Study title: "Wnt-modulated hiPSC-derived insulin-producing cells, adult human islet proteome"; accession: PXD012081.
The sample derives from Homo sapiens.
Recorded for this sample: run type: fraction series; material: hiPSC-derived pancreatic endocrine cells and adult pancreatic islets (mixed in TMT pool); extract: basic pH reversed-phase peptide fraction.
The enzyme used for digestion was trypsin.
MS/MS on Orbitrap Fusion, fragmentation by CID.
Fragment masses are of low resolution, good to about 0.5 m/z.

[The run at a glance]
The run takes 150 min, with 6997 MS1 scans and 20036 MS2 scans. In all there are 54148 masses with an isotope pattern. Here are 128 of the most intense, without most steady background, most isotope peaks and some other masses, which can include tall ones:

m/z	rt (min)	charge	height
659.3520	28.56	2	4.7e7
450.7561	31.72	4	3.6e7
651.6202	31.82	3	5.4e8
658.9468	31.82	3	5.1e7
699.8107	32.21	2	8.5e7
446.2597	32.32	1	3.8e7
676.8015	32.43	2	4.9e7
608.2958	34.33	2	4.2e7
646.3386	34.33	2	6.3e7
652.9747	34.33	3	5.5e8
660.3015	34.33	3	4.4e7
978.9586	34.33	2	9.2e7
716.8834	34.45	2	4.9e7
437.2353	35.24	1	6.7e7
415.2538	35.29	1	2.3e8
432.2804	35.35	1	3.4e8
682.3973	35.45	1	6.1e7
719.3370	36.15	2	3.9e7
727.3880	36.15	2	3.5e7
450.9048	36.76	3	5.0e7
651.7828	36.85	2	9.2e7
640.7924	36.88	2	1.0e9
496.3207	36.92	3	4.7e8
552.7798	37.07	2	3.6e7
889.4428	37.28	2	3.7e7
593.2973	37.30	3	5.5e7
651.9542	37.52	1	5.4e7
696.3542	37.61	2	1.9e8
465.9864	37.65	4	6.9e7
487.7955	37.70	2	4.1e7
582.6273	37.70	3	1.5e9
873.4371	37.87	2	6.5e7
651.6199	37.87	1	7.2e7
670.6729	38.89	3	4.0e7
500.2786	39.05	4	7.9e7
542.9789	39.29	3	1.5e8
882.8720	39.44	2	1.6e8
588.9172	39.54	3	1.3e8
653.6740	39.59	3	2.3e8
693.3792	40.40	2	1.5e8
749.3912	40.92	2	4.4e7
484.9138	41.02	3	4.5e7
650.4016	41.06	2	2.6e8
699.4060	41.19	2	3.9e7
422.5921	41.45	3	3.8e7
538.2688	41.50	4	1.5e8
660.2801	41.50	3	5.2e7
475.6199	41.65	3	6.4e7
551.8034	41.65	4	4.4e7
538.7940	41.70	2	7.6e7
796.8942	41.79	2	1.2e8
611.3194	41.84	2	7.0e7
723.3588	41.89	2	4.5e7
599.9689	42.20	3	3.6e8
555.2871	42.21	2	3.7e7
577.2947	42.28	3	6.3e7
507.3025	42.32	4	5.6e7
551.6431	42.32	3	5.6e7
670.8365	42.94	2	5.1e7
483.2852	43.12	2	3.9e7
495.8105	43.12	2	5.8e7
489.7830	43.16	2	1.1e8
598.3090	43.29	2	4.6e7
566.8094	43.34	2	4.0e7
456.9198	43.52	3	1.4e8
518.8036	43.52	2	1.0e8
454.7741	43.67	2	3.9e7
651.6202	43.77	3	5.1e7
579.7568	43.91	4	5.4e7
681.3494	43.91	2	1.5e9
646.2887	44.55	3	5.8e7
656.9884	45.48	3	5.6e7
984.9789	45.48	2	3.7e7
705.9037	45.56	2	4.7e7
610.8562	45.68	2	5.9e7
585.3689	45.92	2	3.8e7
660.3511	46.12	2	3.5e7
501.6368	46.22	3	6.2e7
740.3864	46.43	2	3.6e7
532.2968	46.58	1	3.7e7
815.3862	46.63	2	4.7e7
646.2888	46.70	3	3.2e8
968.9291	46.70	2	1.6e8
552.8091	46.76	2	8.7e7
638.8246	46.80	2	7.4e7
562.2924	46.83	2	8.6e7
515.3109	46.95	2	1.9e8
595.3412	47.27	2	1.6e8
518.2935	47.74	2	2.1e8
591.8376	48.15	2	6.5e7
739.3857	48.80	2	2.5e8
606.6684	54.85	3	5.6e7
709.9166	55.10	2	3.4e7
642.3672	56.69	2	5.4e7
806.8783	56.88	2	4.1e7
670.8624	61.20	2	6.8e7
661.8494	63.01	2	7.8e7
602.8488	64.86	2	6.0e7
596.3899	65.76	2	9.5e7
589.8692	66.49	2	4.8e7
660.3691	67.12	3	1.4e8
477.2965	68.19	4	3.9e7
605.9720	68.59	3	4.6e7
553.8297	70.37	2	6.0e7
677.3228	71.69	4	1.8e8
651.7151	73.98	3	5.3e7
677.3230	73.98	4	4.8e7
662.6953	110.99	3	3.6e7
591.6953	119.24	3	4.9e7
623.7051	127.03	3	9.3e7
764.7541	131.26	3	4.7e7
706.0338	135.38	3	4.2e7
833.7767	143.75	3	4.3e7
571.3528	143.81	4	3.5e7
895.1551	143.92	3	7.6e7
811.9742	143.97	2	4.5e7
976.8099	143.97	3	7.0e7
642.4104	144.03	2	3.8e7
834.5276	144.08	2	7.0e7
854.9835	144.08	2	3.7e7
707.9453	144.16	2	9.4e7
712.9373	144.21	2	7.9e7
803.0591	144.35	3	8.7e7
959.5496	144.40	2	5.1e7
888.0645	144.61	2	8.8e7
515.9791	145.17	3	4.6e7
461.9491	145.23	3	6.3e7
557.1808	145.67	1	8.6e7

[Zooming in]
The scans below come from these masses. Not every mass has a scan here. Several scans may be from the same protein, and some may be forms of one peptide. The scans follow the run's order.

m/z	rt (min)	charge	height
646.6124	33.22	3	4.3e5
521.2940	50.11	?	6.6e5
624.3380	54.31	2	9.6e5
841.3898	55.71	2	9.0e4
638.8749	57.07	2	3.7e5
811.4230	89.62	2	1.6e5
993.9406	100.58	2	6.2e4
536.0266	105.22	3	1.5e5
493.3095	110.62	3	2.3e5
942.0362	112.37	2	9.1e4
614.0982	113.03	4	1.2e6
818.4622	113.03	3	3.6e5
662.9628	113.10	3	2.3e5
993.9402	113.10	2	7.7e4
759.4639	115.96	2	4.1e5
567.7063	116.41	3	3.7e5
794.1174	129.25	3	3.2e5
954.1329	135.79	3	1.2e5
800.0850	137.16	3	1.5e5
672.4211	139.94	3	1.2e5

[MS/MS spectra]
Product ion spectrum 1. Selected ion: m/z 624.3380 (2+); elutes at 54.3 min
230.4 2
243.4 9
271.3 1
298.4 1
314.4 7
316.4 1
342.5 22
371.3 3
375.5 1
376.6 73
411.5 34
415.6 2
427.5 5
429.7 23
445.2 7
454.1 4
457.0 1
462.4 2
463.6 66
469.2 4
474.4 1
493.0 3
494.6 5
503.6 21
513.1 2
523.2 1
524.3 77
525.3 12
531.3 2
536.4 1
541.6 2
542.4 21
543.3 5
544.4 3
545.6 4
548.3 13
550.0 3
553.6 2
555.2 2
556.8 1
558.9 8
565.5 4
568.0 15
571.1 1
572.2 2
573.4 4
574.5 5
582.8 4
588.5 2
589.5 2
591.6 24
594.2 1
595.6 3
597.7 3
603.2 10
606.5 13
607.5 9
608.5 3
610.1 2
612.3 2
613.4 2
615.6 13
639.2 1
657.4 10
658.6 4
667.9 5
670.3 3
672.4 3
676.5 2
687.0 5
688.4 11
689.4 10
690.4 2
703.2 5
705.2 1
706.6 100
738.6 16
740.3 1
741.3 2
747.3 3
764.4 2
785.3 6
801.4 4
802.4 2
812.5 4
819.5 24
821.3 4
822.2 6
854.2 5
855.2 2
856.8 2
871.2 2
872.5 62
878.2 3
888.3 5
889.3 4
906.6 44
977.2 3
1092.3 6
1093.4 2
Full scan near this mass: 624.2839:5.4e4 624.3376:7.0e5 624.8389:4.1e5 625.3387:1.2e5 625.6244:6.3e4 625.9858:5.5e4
Peak assignments:
- 376.6: y(1)
- 463.6: y(2)
- 591.6: y(3)
- 706.6: y(4)
- 819.5: y(5)
- 906.6: y(6)
- 503.6: y(7)++
- 568.0: y(8)++
- 243.4: b(2)
- 342.5: b(3)
- 429.7: b(4)
- 542.4: b(5)
- 657.4: b(6)
- 872.5: b(8)
- 574.5: y(3)-NH3
- 411.5: b(4)-H2O
- 314.4: a(3)
- 615.6: p-H2O++
- 543.3: b(5) iso1
Likeliest peptide: [+42.0106]-AEVSIDQSK[+229.1629]
Confidence: almost certain, 99%
From: Coiled-coil domain-containing protein 50 (CCDC50, Q8IVM0)

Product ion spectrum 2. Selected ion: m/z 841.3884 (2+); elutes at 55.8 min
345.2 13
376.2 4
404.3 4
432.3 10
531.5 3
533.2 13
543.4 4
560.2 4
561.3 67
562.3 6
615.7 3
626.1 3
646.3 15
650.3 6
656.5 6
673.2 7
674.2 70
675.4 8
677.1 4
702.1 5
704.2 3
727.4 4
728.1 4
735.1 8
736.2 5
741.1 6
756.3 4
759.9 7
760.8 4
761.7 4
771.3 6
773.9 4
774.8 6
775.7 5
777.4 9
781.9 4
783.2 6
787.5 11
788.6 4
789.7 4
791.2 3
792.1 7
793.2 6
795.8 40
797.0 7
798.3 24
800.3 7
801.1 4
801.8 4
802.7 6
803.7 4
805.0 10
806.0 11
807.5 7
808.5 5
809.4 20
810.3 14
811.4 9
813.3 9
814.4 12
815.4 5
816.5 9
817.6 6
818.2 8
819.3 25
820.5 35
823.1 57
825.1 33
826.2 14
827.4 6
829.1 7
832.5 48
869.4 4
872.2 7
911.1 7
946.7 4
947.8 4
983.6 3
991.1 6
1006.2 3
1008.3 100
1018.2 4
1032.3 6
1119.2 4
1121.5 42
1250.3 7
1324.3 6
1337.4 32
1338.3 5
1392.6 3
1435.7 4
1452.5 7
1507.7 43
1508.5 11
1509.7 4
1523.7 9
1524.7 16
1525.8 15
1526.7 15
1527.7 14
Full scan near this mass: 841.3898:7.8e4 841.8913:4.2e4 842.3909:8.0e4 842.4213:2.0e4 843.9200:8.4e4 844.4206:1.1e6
Peak assignments:
- 650.3: y(5)
- 810.3: y(6)
- 1008.3: y(8)
- 1121.5: y(9)
- 1337.4: y(11)
- 345.2: b(1)
- 432.3: b(2)
- 561.3: b(3)
- 674.2: b(4)
- 771.3: b(5)
- 1392.6: b(10)
- 1507.7: b(11)
- 543.4: b(3)-H2O
- 656.5: b(4)-H2O
- 404.3: a(2)
- 533.2: a(3)
- 646.3: a(4)
- 832.5: p-H2O++
- 562.3: b(3) iso1
- 675.4: b(4) iso1
- 811.4: y(6) iso1
- 1338.3: y(11) iso1
- 1508.5: b(11) iso1
Likeliest peptide: [+229.1629]-DSELPTC[+57.0215]SC[+57.0215]LDR
Confidence: almost certain, 99%
From: Methylcytosine dioxygenase TET1 (TET1, Q8NFU7)

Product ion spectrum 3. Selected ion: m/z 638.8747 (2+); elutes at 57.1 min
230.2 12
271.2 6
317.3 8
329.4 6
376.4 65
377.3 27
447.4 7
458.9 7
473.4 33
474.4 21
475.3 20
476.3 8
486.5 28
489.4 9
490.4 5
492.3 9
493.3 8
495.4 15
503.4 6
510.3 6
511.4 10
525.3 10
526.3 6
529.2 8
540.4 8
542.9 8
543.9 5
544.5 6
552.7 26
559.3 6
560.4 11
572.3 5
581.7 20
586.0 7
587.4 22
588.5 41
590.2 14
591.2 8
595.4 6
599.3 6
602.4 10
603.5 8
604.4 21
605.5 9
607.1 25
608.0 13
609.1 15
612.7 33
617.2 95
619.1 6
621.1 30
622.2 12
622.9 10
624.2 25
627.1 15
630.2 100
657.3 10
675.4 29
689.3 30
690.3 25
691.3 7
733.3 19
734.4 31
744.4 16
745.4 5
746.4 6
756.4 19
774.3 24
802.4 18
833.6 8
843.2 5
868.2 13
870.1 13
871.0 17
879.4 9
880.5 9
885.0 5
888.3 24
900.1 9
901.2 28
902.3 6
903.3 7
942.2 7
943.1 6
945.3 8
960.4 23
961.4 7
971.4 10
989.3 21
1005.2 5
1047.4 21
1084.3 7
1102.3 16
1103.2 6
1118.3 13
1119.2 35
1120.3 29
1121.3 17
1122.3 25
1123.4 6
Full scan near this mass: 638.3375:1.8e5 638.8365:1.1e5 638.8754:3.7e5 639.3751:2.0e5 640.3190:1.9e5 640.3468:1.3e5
Peak assignments:
- 503.4: y(4)
- 602.4: y(5)
- 689.3: y(6)
- 802.4: y(7)
- 903.3: y(8)
- 960.4: y(9)
- 588.5: b(4)
- 675.4: b(5)
- 774.3: b(6)
- 888.3: b(7)
- 989.3: b(8)
- 271.2: y(2)-NH3
- 657.3: b(5)-H2O
- 756.4: b(6)-H2O
- 971.4: b(8)-H2O
- 746.4: a(6)
- 630.2: p-H2O++
Likeliest peptide: [+229.1629]-SGTISVNTLR
Confidence: almost certain, 99%
From: Neurexin-1 (NRXN1, Q9ULB1)

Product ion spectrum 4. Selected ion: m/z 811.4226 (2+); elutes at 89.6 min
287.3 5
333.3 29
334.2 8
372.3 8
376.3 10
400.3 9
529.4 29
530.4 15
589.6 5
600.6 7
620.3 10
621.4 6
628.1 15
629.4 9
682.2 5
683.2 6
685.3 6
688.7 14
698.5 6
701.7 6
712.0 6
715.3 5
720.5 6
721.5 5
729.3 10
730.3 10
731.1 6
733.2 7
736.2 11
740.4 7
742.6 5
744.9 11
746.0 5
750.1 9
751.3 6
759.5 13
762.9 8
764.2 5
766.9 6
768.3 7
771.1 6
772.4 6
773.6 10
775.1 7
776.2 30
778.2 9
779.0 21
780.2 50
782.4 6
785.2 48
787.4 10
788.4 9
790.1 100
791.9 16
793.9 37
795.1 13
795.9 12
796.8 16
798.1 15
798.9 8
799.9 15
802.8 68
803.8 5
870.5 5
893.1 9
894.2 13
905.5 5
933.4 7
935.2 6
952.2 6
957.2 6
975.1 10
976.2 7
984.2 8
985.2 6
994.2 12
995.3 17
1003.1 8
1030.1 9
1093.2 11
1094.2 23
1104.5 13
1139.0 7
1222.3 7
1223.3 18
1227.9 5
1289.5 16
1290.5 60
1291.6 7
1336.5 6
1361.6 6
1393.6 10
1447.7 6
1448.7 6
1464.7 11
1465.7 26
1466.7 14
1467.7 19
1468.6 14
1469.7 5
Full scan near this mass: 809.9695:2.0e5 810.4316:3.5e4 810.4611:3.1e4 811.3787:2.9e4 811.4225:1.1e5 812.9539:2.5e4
Peak assignments:
- 333.3: y(3)
- 620.3: y(6)
- 893.1: y(8)
- 994.2: y(9)
- 287.3: b(1)
- 400.3: b(2)
- 529.4: b(3)
- 628.1: b(4)
- 729.3: b(5)
- 1289.5: b(10)
- 1447.7: b(12)
- 372.3: a(2)
- 802.8: p-H2O++
- 1448.7: b(12) iso1
Likeliest peptide: [+229.1629]-GIEVTSWTADASR
Confidence: almost certain, 99%
From: Malignant fibrous histiocytoma-amplified sequence 1 (MFHAS1, Q9Y4C4)

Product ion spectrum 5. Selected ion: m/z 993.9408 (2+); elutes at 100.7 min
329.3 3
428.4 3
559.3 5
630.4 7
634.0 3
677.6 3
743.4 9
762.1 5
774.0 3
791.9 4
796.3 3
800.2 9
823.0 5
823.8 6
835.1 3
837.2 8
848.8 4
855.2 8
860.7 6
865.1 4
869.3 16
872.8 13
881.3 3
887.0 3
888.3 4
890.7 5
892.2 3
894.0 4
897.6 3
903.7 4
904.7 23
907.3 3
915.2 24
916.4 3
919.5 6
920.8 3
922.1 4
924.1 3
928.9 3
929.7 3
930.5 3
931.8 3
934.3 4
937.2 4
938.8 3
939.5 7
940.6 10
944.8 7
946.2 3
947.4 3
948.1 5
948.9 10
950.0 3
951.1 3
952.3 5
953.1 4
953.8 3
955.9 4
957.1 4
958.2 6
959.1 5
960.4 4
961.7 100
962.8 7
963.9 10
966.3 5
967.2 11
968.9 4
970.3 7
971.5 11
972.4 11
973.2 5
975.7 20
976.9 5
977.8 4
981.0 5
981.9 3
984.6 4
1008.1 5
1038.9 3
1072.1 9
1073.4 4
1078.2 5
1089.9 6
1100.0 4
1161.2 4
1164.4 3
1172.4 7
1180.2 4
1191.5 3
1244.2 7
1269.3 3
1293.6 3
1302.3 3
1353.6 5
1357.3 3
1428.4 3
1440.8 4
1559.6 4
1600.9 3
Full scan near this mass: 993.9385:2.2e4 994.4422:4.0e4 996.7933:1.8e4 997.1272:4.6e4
Peak assignments:
- 634.0: y(5)
- 762.1: y(7)
- 1072.1: y(9)
- 1244.2: y(11)
- 1357.3: y(12)
- 1428.4: y(13)
- 743.4: b(5)
- 800.2: b(6)
- 915.2: b(7)
- 1353.6: b(11)
- 869.3: b(14)++
- 904.7: b(15)++
Likeliest peptide: [+229.1629]-VVMALGDYM[+15.9949]GASC[+57.0215]HAC[+57.0215]
Confidence: almost certain, 99%
From: Eukaryotic initiation factor 4A-I (EIF4A1, P60842)

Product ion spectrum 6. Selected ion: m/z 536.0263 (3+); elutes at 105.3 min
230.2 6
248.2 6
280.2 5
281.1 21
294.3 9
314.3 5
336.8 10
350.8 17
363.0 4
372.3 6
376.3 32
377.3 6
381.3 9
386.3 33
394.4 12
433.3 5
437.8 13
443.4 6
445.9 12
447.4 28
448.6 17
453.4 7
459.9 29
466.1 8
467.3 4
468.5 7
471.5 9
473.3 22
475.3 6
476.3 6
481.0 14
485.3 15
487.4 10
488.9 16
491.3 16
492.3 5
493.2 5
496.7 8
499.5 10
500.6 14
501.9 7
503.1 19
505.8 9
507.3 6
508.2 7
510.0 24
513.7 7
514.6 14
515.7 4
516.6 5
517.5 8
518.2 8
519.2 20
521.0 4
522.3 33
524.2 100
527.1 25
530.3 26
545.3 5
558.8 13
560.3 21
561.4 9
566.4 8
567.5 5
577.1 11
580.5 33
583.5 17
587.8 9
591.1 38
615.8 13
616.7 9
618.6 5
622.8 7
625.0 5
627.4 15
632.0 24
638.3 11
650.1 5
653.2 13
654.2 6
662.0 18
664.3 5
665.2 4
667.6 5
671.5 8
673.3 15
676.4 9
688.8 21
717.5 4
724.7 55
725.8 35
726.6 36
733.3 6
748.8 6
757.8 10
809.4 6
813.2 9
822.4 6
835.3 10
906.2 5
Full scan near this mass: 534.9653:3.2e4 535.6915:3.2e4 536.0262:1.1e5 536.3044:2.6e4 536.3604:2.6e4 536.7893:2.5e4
Peak assignments:
- 376.3: y(1)
- 447.4: y(2)
- 560.3: y(3)
- 294.3: b(1)++
- 350.8: b(2)++
- 386.3: b(3)++
- 459.9: b(4)++
- 524.2: b(5)++
- 580.5: b(6)++
- 530.3: p-H2O+++
- 377.3: y(1) iso1
- 561.4: y(3) iso1
Likeliest peptide: [+229.1629]-K[+229.1629]IAFQLAK[+229.1629]
Confidence: almost certain, 99%
From: Supervillin (SVIL, O95425)

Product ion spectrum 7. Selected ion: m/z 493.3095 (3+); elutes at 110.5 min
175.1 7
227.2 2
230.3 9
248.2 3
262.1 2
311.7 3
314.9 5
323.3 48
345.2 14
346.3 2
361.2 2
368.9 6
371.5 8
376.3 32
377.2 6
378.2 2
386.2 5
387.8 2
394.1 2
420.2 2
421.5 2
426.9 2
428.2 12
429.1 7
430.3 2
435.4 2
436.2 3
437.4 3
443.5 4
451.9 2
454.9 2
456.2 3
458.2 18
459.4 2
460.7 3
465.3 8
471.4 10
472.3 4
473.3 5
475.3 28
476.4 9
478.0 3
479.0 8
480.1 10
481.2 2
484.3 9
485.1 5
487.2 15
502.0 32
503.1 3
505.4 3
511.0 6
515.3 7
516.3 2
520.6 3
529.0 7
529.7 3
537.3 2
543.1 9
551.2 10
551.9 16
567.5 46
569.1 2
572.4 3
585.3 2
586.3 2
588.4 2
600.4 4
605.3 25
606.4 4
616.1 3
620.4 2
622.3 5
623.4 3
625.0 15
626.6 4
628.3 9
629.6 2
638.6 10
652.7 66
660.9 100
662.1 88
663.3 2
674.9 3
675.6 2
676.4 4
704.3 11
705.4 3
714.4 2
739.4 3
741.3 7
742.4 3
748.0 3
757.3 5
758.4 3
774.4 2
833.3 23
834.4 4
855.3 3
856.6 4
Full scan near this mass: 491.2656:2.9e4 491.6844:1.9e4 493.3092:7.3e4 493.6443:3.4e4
Peak assignments:
- 175.1: y(1)
- 323.3: y(3)++
- 774.4: y(4)
- 567.5: y(7)++
- 345.2: b(1)
- 458.2: b(2)
- 605.3: b(3)
- 704.3: b(4)
- 833.3: b(5)
- 652.7: b(7)++
- 628.3: y(3)-NH3
- 428.2: y(5)-H2O++
- 487.2: p-H2O+++
- 459.4: b(2) iso1
- 606.4: b(3) iso1
- 705.4: b(4) iso1
- 834.4: b(5) iso1
Likeliest peptide: [+229.1629]-DLFVELK[+229.1629]R
Confidence: almost certain, 98%
From: Glypican-4 (GPC4, O75487)

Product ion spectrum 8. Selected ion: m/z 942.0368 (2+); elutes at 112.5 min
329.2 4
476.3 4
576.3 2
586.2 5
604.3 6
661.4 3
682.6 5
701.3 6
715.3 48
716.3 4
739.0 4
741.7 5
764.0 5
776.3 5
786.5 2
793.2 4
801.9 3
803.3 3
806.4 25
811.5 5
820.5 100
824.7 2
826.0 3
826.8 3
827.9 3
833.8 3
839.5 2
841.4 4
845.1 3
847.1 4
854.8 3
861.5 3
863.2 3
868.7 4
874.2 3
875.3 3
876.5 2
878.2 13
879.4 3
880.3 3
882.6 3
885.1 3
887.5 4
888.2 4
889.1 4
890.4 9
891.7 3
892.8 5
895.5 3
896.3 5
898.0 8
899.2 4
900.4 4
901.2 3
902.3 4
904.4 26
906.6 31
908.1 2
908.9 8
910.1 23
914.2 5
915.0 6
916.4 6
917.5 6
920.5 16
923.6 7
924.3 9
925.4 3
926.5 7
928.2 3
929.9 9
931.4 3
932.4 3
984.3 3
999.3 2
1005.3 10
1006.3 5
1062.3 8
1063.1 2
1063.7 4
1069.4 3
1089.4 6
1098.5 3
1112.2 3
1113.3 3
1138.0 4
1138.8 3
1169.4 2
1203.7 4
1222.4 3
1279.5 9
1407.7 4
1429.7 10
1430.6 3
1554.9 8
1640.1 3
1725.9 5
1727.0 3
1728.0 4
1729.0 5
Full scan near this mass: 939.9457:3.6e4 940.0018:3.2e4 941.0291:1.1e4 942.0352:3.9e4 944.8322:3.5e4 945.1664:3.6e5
Peak assignments:
- 1005.3: y(8)
- 1062.3: y(9)
- 1222.4: y(10)
- 1279.5: y(11)
- 1407.7: y(12)
- 1554.9: y(13)
- 329.2: b(1)
- 476.3: b(2)
- 604.3: b(3)
- 661.4: b(4)
- 878.2: b(6)
- 1429.7: b(9)
- 715.3: b(9)++
- 820.5: b(11)++
- 904.4: b(13)++
- 890.4: y(7)-H2O
- 586.2: b(3)-H2O
- 803.3: b(5)-H2O
- 576.3: a(3)
- 879.4: b(6) iso1
- 1006.3: y(8) iso1
- 1430.6: b(9) iso1
Likeliest peptide: [+229.1629]-VFQGC[+57.0215]GPPK[+229.1629]PLPAG
Confidence: almost certain, 99%
From: Glypican-4 (GPC4, O75487)

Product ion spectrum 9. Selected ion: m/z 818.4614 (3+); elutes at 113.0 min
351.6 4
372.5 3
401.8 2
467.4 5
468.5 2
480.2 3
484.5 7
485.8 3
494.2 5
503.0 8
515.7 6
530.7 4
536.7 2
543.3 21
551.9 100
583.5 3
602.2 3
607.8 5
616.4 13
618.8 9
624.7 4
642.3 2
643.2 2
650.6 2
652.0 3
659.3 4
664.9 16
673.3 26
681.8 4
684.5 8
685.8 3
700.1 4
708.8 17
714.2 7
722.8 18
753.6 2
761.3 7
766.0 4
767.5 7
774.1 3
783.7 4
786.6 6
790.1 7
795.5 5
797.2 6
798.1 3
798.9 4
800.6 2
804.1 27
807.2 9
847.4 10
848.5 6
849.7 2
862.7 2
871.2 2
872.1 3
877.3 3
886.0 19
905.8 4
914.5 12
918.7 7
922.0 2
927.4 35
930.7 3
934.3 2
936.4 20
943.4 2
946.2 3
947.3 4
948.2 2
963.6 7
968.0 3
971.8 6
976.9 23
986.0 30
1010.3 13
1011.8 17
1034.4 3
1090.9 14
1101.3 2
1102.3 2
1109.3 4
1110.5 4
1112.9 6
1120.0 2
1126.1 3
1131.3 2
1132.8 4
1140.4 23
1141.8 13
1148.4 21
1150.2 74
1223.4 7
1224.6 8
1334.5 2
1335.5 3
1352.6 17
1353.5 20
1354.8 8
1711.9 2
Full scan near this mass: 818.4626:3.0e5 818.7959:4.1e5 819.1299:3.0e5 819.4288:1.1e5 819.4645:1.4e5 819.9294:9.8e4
Peak assignments:
- 583.5: y(5)
- 684.5: y(6)
- 847.4: y(7)
- 1010.3: y(8)
- 1352.6: y(11)
- 800.6: b(3)
- 673.3: b(7)++
- 722.8: b(8)++
- 804.1: b(9)++
- 936.4: b(11)++
- 986.0: b(12)++
- 1090.9: b(14)++
- 1140.4: b(15)++
- 927.4: b(11)-H2O++ or b(11)-NH3++
- 976.9: b(12)-NH3++ or b(12)-H2O++
- 848.5: y(7) iso1
Likeliest peptide: [+229.1629]-K[+229.1629]RGWDENVYYTVPLVR
Confidence: almost certain, 99%
From: Protein NipSnap homolog 1 (NIPSNAP1, Q9BPW8)

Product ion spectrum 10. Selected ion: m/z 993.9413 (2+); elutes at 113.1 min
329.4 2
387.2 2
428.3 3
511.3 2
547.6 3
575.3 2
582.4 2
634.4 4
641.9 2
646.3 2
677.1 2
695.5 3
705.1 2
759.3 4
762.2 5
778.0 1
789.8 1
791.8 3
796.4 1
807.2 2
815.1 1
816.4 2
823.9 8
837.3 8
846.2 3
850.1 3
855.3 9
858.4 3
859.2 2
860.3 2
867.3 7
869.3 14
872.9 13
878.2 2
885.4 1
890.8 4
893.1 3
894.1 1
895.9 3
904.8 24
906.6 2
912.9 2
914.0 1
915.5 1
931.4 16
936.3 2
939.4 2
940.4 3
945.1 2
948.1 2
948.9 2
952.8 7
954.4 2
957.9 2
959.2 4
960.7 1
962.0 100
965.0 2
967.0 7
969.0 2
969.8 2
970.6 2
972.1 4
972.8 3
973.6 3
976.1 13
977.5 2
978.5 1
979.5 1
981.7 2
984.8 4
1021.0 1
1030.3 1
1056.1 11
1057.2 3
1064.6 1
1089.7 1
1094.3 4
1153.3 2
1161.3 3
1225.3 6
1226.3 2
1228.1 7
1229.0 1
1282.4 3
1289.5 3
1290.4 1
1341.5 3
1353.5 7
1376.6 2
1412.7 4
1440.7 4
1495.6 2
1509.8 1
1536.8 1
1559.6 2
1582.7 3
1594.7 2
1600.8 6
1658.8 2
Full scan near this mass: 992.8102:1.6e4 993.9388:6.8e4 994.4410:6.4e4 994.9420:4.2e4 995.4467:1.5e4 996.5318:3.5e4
The same precursor as scan 5, but 12 min later. A modification may sit on another residue here, which would move the fragments between the two sites. Recurring here: scan 5's b(11), b(14)++, b(15)++ and y(7).
Peak assignments:
- 387.2: y(3)
- 762.2: y(7)
- 893.1: y(8)
- 1056.1: y(9)
- 1341.5: y(12)
- 428.3: b(2)
- 646.3: b(4)
- 759.3: b(5)
- 931.4: b(7)
- 1094.3: b(8)
- 1225.3: b(9)
- 1282.4: b(10)
- 1353.5: b(11)
- 1440.7: b(12)
- 869.3: b(14)++
- 904.8: b(15)++
- 1153.3: y(10)-H2O
- 1582.7: b(13)-H2O
- 984.8: p-H2O++
- 894.1: y(8) iso1
- 1057.2: y(9) iso1
- 1226.3: b(9) iso1
Likeliest peptide: [+229.1629]-VVM[+15.9949]ALGDYMGASC[+57.0215]HAC[+57.0215]
Confidence: almost certain, 99%
From: Eukaryotic initiation factor 4A-I (EIF4A1, P60842)

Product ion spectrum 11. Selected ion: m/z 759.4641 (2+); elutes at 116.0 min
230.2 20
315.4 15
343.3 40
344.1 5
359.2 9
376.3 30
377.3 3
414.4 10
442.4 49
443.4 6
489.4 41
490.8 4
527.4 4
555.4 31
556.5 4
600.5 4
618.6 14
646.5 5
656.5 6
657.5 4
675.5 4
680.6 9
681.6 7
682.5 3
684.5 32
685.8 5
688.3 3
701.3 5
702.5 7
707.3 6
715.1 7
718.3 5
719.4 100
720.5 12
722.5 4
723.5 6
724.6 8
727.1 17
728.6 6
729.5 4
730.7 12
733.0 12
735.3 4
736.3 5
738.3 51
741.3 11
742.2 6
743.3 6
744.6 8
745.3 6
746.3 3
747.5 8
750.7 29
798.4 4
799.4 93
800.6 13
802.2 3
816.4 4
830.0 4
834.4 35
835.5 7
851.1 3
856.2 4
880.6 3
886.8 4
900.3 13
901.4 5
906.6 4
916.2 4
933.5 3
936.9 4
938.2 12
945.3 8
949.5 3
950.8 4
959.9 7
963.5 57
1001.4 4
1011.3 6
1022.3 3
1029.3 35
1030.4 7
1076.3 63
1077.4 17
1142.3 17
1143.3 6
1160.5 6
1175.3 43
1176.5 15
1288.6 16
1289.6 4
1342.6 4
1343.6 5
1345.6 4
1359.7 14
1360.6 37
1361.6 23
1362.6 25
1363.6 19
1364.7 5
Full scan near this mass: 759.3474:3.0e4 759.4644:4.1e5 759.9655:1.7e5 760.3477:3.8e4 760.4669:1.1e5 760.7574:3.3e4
Peak assignments:
- 376.3: y(1)
- 489.4: y(2)
- 618.6: y(3)
- 719.4: y(4)
- 834.4: y(5)
- 963.5: y(6)
- 1076.3: y(7)
- 1175.3: y(8)
- 343.3: b(1)
- 442.4: b(2)
- 555.4: b(3)
- 684.5: b(4)
- 799.4: b(5)
- 900.3: b(6)
- 359.2: y(1)-NH3
- 701.3: y(4)-H2O
- 702.5: y(4)-NH3
- 816.4: y(5)-H2O
- 315.4: a(1)
- 414.4: a(2)
- 527.4: a(3)
- 750.7: p-H2O++
- 377.3: y(1) iso1
- 443.4: b(2) iso1
- 556.5: b(3) iso1
- 720.5: y(4) iso1
- 800.6: b(5) iso1
- 835.5: y(5) iso1
- 901.4: b(6) iso1
- 1077.4: y(7) iso1
- 1176.5: y(8) iso1
Likeliest peptide: [+229.1629]-LVIEDTELK[+229.1629]
Confidence: almost certain, 99%
From: Adenylyl cyclase-associated protein 1 (CAP1, Q01518)

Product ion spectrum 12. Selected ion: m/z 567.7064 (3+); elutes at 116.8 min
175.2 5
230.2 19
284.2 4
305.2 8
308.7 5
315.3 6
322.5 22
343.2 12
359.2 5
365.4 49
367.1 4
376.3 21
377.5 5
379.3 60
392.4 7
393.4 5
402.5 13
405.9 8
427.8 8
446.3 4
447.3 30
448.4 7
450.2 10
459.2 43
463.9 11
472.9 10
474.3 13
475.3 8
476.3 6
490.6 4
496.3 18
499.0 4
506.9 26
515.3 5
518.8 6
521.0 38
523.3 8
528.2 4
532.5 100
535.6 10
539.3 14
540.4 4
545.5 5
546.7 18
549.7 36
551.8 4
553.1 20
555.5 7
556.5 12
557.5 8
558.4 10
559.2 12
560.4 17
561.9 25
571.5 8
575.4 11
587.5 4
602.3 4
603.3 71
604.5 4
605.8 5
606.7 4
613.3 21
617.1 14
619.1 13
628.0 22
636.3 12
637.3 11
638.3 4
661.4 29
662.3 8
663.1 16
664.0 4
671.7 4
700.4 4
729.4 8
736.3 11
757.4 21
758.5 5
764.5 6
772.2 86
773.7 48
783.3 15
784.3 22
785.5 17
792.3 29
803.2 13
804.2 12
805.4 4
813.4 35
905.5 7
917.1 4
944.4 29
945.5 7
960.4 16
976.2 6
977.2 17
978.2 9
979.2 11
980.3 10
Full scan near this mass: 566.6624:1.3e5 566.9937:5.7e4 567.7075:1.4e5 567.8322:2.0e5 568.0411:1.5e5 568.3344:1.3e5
Peak assignments:
- 376.3: y(1)
- 447.3: y(2)
- 560.4: y(3)
- 661.4: y(4)
- 944.4: y(6)
- 472.9: y(6)++
- 587.5: b(1)
- 757.4: b(3)
- 379.3: b(3)++
- 427.8: b(4)++
- 521.0: b(5)++
- 571.5: b(6)++
- 628.0: b(7)++
- 561.9: p-H2O+++
- 377.5: y(1) iso1
- 448.4: y(2) iso1
- 662.3: y(4) iso1
- 758.5: b(3) iso1
- 945.5: y(6) iso1
Likeliest peptide: [+229.1629]-K[+229.1629]GLPWTLAK[+229.1629]
Confidence: almost certain, 99%
From: Oxaloacetate tautomerase FAHD1, mitochondrial (FAHD1, Q6P587)

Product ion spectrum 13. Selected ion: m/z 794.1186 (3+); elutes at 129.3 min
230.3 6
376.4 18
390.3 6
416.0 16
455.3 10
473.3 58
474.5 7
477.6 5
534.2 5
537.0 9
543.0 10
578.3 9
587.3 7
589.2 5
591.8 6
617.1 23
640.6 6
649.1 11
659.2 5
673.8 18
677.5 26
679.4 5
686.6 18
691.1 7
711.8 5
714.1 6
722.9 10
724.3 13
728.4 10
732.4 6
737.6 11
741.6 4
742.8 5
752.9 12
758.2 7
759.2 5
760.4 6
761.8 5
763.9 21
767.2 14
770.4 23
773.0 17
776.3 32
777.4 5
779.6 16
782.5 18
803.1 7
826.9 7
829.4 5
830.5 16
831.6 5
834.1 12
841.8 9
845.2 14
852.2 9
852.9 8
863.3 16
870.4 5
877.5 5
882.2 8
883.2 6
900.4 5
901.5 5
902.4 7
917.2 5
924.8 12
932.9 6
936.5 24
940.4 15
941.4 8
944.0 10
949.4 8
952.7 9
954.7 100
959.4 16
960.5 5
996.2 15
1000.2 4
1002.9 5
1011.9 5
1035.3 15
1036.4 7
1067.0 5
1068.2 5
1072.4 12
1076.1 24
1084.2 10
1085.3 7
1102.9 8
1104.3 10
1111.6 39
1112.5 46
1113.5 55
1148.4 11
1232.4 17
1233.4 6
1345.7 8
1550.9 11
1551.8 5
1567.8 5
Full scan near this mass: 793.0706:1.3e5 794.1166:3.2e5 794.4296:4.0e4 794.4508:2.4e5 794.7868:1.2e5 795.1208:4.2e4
Peak assignments:
- 376.4: y(1)
- 473.3: y(2)
- 830.5: y(3)
- 416.0: y(3)++
- 959.4: y(4)
- 537.0: y(5)++
- 1232.4: y(6)
- 617.1: y(6)++
- 1345.7: y(7)
- 673.8: y(7)++
- 722.9: y(8)++
- 803.1: y(9)++
- 952.7: y(12)++
- 996.2: y(13)++
- 578.3: b(3)
- 776.3: b(5)
- 936.5: b(6)
- 1035.3: b(7)
- 1148.4: b(8)
- 954.7: b(12)++
- 1002.9: b(13)++
- 455.3: y(2)-H2O
- 659.2: b(4)-H2O
- 474.5: y(2) iso1
- 777.4: b(5) iso1
- 831.6: y(3) iso1
- 960.5: y(4) iso1
- 1036.4: b(7) iso1
- 1233.4: y(6) iso1
Likeliest peptide: [+229.1629]-C[+57.0215]STVVC[+57.0215]VIC[+57.0215]LEK[+229.1629]PK[+229.1629]
Confidence: almost certain, 99%
From: Zinc finger HIT domain-containing protein 3 (ZNHIT3, Q15649)

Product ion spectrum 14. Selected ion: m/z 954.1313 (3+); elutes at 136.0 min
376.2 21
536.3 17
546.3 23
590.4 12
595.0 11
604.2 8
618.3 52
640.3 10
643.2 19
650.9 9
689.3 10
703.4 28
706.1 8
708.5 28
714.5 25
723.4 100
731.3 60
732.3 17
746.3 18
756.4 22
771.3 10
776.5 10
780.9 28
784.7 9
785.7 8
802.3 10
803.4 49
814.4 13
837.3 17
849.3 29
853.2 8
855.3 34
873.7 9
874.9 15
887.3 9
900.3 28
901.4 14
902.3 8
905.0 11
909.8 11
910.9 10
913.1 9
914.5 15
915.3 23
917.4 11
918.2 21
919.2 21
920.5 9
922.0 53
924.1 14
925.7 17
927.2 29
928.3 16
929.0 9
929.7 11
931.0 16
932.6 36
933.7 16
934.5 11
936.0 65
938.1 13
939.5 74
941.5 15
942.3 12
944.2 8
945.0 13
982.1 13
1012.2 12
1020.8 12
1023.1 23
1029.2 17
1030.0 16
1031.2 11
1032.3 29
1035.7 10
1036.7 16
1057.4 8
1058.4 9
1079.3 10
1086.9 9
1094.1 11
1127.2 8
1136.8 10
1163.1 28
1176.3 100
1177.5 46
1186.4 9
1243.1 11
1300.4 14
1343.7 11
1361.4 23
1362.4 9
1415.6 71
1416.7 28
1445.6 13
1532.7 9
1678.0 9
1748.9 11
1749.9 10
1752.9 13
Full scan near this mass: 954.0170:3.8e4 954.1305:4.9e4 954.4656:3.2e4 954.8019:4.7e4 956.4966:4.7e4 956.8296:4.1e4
Peak assignments:
- 376.2: y(1)
- 536.3: y(2)
- 746.3: y(4)
- 803.4: y(5)
- 1032.3: y(7)
- 1445.6: y(11)
- 723.4: y(11)++
- 780.9: y(12)++
- 919.2: y(14)++
- 1012.2: y(15)++
- 595.0: b(3)
- 837.3: b(5)
- 1186.4: b(7)
- 1300.4: b(8)
- 650.9: b(8)++
- 1415.6: b(9)
- 708.5: b(9)++
- 849.3: b(12)++
- 1163.1: b(18)++
- 1243.1: b(19)++
- 1416.7: b(9) iso1
Likeliest peptide: [+229.1629]-LHDELWYNDPGQMNDGPLC[+57.0215]K[+229.1629]
Confidence: almost certain, 99%
From: Ribonuclease 3 (DROSHA, Q9NRR4)

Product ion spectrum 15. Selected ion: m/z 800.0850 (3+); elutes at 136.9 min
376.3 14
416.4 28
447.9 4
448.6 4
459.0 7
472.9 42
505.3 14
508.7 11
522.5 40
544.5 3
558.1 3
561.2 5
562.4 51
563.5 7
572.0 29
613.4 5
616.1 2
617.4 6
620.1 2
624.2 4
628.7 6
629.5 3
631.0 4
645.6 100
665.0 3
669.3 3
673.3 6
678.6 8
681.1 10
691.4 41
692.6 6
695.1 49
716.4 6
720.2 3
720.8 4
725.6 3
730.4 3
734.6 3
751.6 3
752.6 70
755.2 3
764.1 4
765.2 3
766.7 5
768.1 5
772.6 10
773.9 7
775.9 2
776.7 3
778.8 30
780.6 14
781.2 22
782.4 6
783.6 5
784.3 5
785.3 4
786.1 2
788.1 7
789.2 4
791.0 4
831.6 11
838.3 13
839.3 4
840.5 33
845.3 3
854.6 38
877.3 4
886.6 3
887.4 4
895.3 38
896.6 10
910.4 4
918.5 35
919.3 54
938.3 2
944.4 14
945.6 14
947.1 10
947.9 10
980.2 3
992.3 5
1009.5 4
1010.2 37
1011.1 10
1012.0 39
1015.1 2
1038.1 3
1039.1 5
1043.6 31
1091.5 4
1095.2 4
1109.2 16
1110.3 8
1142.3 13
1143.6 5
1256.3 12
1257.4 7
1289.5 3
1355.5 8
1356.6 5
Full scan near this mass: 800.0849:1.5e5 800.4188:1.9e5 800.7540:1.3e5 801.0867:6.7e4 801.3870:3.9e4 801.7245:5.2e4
Peak assignments:
- 376.3: y(1)
- 505.3: y(2)
- 562.4: y(3)
- 691.4: y(4)
- 838.3: y(5)
- 895.3: y(6)
- 1010.2: y(7)
- 628.7: y(9)++
- 1355.5: y(10)
- 617.4: b(3)
- 716.4: b(4)
- 831.6: b(5)
- 416.4: b(5)++
- 944.4: b(6)
- 472.9: b(6)++
- 1043.6: b(7)
- 522.5: b(7)++
- 572.0: b(8)++
- 1289.5: b(9)
- 645.6: b(9)++
- 695.1: b(10)++
- 752.6: b(11)++
- 781.2: b(12)++
- 854.6: b(13)++
- 919.3: b(14)++
- 1012.0: b(16)++
- 673.3: y(4)-H2O
- 563.5: y(3) iso1
- 692.6: y(4) iso1
- 839.3: y(5) iso1
- 1011.1: y(7) iso1
- 1356.6: y(10) iso1
Likeliest peptide: [+229.1629]-YSHVDLVVM[+15.9949]VDGFEGEK[+229.1629]
Confidence: almost certain, 99%
From: Serine--tRNA ligase, cytoplasmic (SARS1, P49591)

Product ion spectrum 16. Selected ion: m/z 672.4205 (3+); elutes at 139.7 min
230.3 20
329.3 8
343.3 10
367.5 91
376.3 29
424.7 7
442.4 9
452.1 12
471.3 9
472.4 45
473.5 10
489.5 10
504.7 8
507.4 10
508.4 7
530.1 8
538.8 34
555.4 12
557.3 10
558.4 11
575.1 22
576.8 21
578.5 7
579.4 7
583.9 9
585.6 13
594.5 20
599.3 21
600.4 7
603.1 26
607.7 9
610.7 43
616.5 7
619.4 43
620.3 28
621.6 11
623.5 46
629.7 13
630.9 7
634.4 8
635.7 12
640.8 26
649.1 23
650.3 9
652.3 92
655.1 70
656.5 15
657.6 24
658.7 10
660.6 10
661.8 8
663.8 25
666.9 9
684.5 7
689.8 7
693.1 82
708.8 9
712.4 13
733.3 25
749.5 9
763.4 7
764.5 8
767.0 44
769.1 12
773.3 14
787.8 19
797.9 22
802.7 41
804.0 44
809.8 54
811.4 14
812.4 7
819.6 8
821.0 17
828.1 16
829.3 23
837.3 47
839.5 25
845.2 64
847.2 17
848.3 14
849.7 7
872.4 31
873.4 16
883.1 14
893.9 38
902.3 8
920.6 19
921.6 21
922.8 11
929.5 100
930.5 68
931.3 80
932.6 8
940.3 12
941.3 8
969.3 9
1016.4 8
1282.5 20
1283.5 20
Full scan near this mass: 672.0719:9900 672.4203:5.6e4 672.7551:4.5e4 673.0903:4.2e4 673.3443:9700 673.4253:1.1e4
Peak assignments:
- 376.3: y(1)
- 367.5: y(2)++
- 424.7: y(3)++
- 538.8: y(5)++
- 603.1: y(6)++
- 652.3: y(7)++
- 708.8: y(8)++
- 773.3: y(9)++
- 837.3: y(10)++
- 343.3: b(1)
- 471.3: b(2)
- 599.3: b(3)
- 712.4: b(4)
- 684.5: a(4)
- 600.4: b(3) iso1
Likeliest peptide: [+229.1629]-LQQLVENIDK[+229.1629]K[+229.1629]
Confidence: almost certain, 99%
From: Sal-like protein 1 (SALL1, Q9NSC2) (or a close relative)

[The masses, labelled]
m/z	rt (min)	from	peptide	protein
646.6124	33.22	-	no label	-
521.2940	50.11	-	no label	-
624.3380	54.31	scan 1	[+42.0106]-AEVSIDQSK[+229.1629]	CCDC50
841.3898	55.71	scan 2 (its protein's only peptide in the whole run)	[+229.1629]-DSELPTC[+57.0215]SC[+57.0215]LDR	TET1 (rests on one peptide)
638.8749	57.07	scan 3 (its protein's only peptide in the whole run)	[+229.1629]-SGTISVNTLR	NRXN1 (rests on one peptide)
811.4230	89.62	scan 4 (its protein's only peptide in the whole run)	[+229.1629]-GIEVTSWTADASR	MFHAS1 (rests on one peptide)
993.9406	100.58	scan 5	[+229.1629]-VVMALGDYM[+15.9949]GASC[+57.0215]HAC[+57.0215]	EIF4A1
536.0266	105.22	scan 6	[+229.1629]-K[+229.1629]IAFQLAK[+229.1629]	SVIL
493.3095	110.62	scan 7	[+229.1629]-DLFVELK[+229.1629]R	GPC4
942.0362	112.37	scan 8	[+229.1629]-VFQGC[+57.0215]GPPK[+229.1629]PLPAG	GPC4
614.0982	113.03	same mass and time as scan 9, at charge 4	[+229.1629]-K[+229.1629]RGWDENVYYTVPLVR	NIPSNAP1
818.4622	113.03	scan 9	[+229.1629]-K[+229.1629]RGWDENVYYTVPLVR	NIPSNAP1
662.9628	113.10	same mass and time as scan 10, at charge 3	[+229.1629]-VVM[+15.9949]ALGDYMGASC[+57.0215]HAC[+57.0215]	EIF4A1
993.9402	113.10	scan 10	[+229.1629]-VVM[+15.9949]ALGDYMGASC[+57.0215]HAC[+57.0215]	EIF4A1
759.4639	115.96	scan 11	[+229.1629]-LVIEDTELK[+229.1629]	CAP1
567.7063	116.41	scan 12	[+229.1629]-K[+229.1629]GLPWTLAK[+229.1629]	FAHD1
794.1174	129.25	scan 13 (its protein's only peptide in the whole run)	[+229.1629]-C[+57.0215]STVVC[+57.0215]VIC[+57.0215]LEK[+229.1629]PK[+229.1629]	ZNHIT3 (rests on one peptide)
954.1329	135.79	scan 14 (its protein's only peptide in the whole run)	[+229.1629]-LHDELWYNDPGQMNDGPLC[+57.0215]K[+229.1629]	DROSHA (rests on one peptide)
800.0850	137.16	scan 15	[+229.1629]-YSHVDLVVM[+15.9949]VDGFEGEK[+229.1629]	SARS1
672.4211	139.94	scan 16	[+229.1629]-LQQLVENIDK[+229.1629]K[+229.1629]	SALL1 (or a close relative)

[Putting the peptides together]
- Scans 7 and 8: 2 peptides of Glypican-4 (GPC4, O75487). These scans cover residues 141-148 and 337-350 of its 556 residues.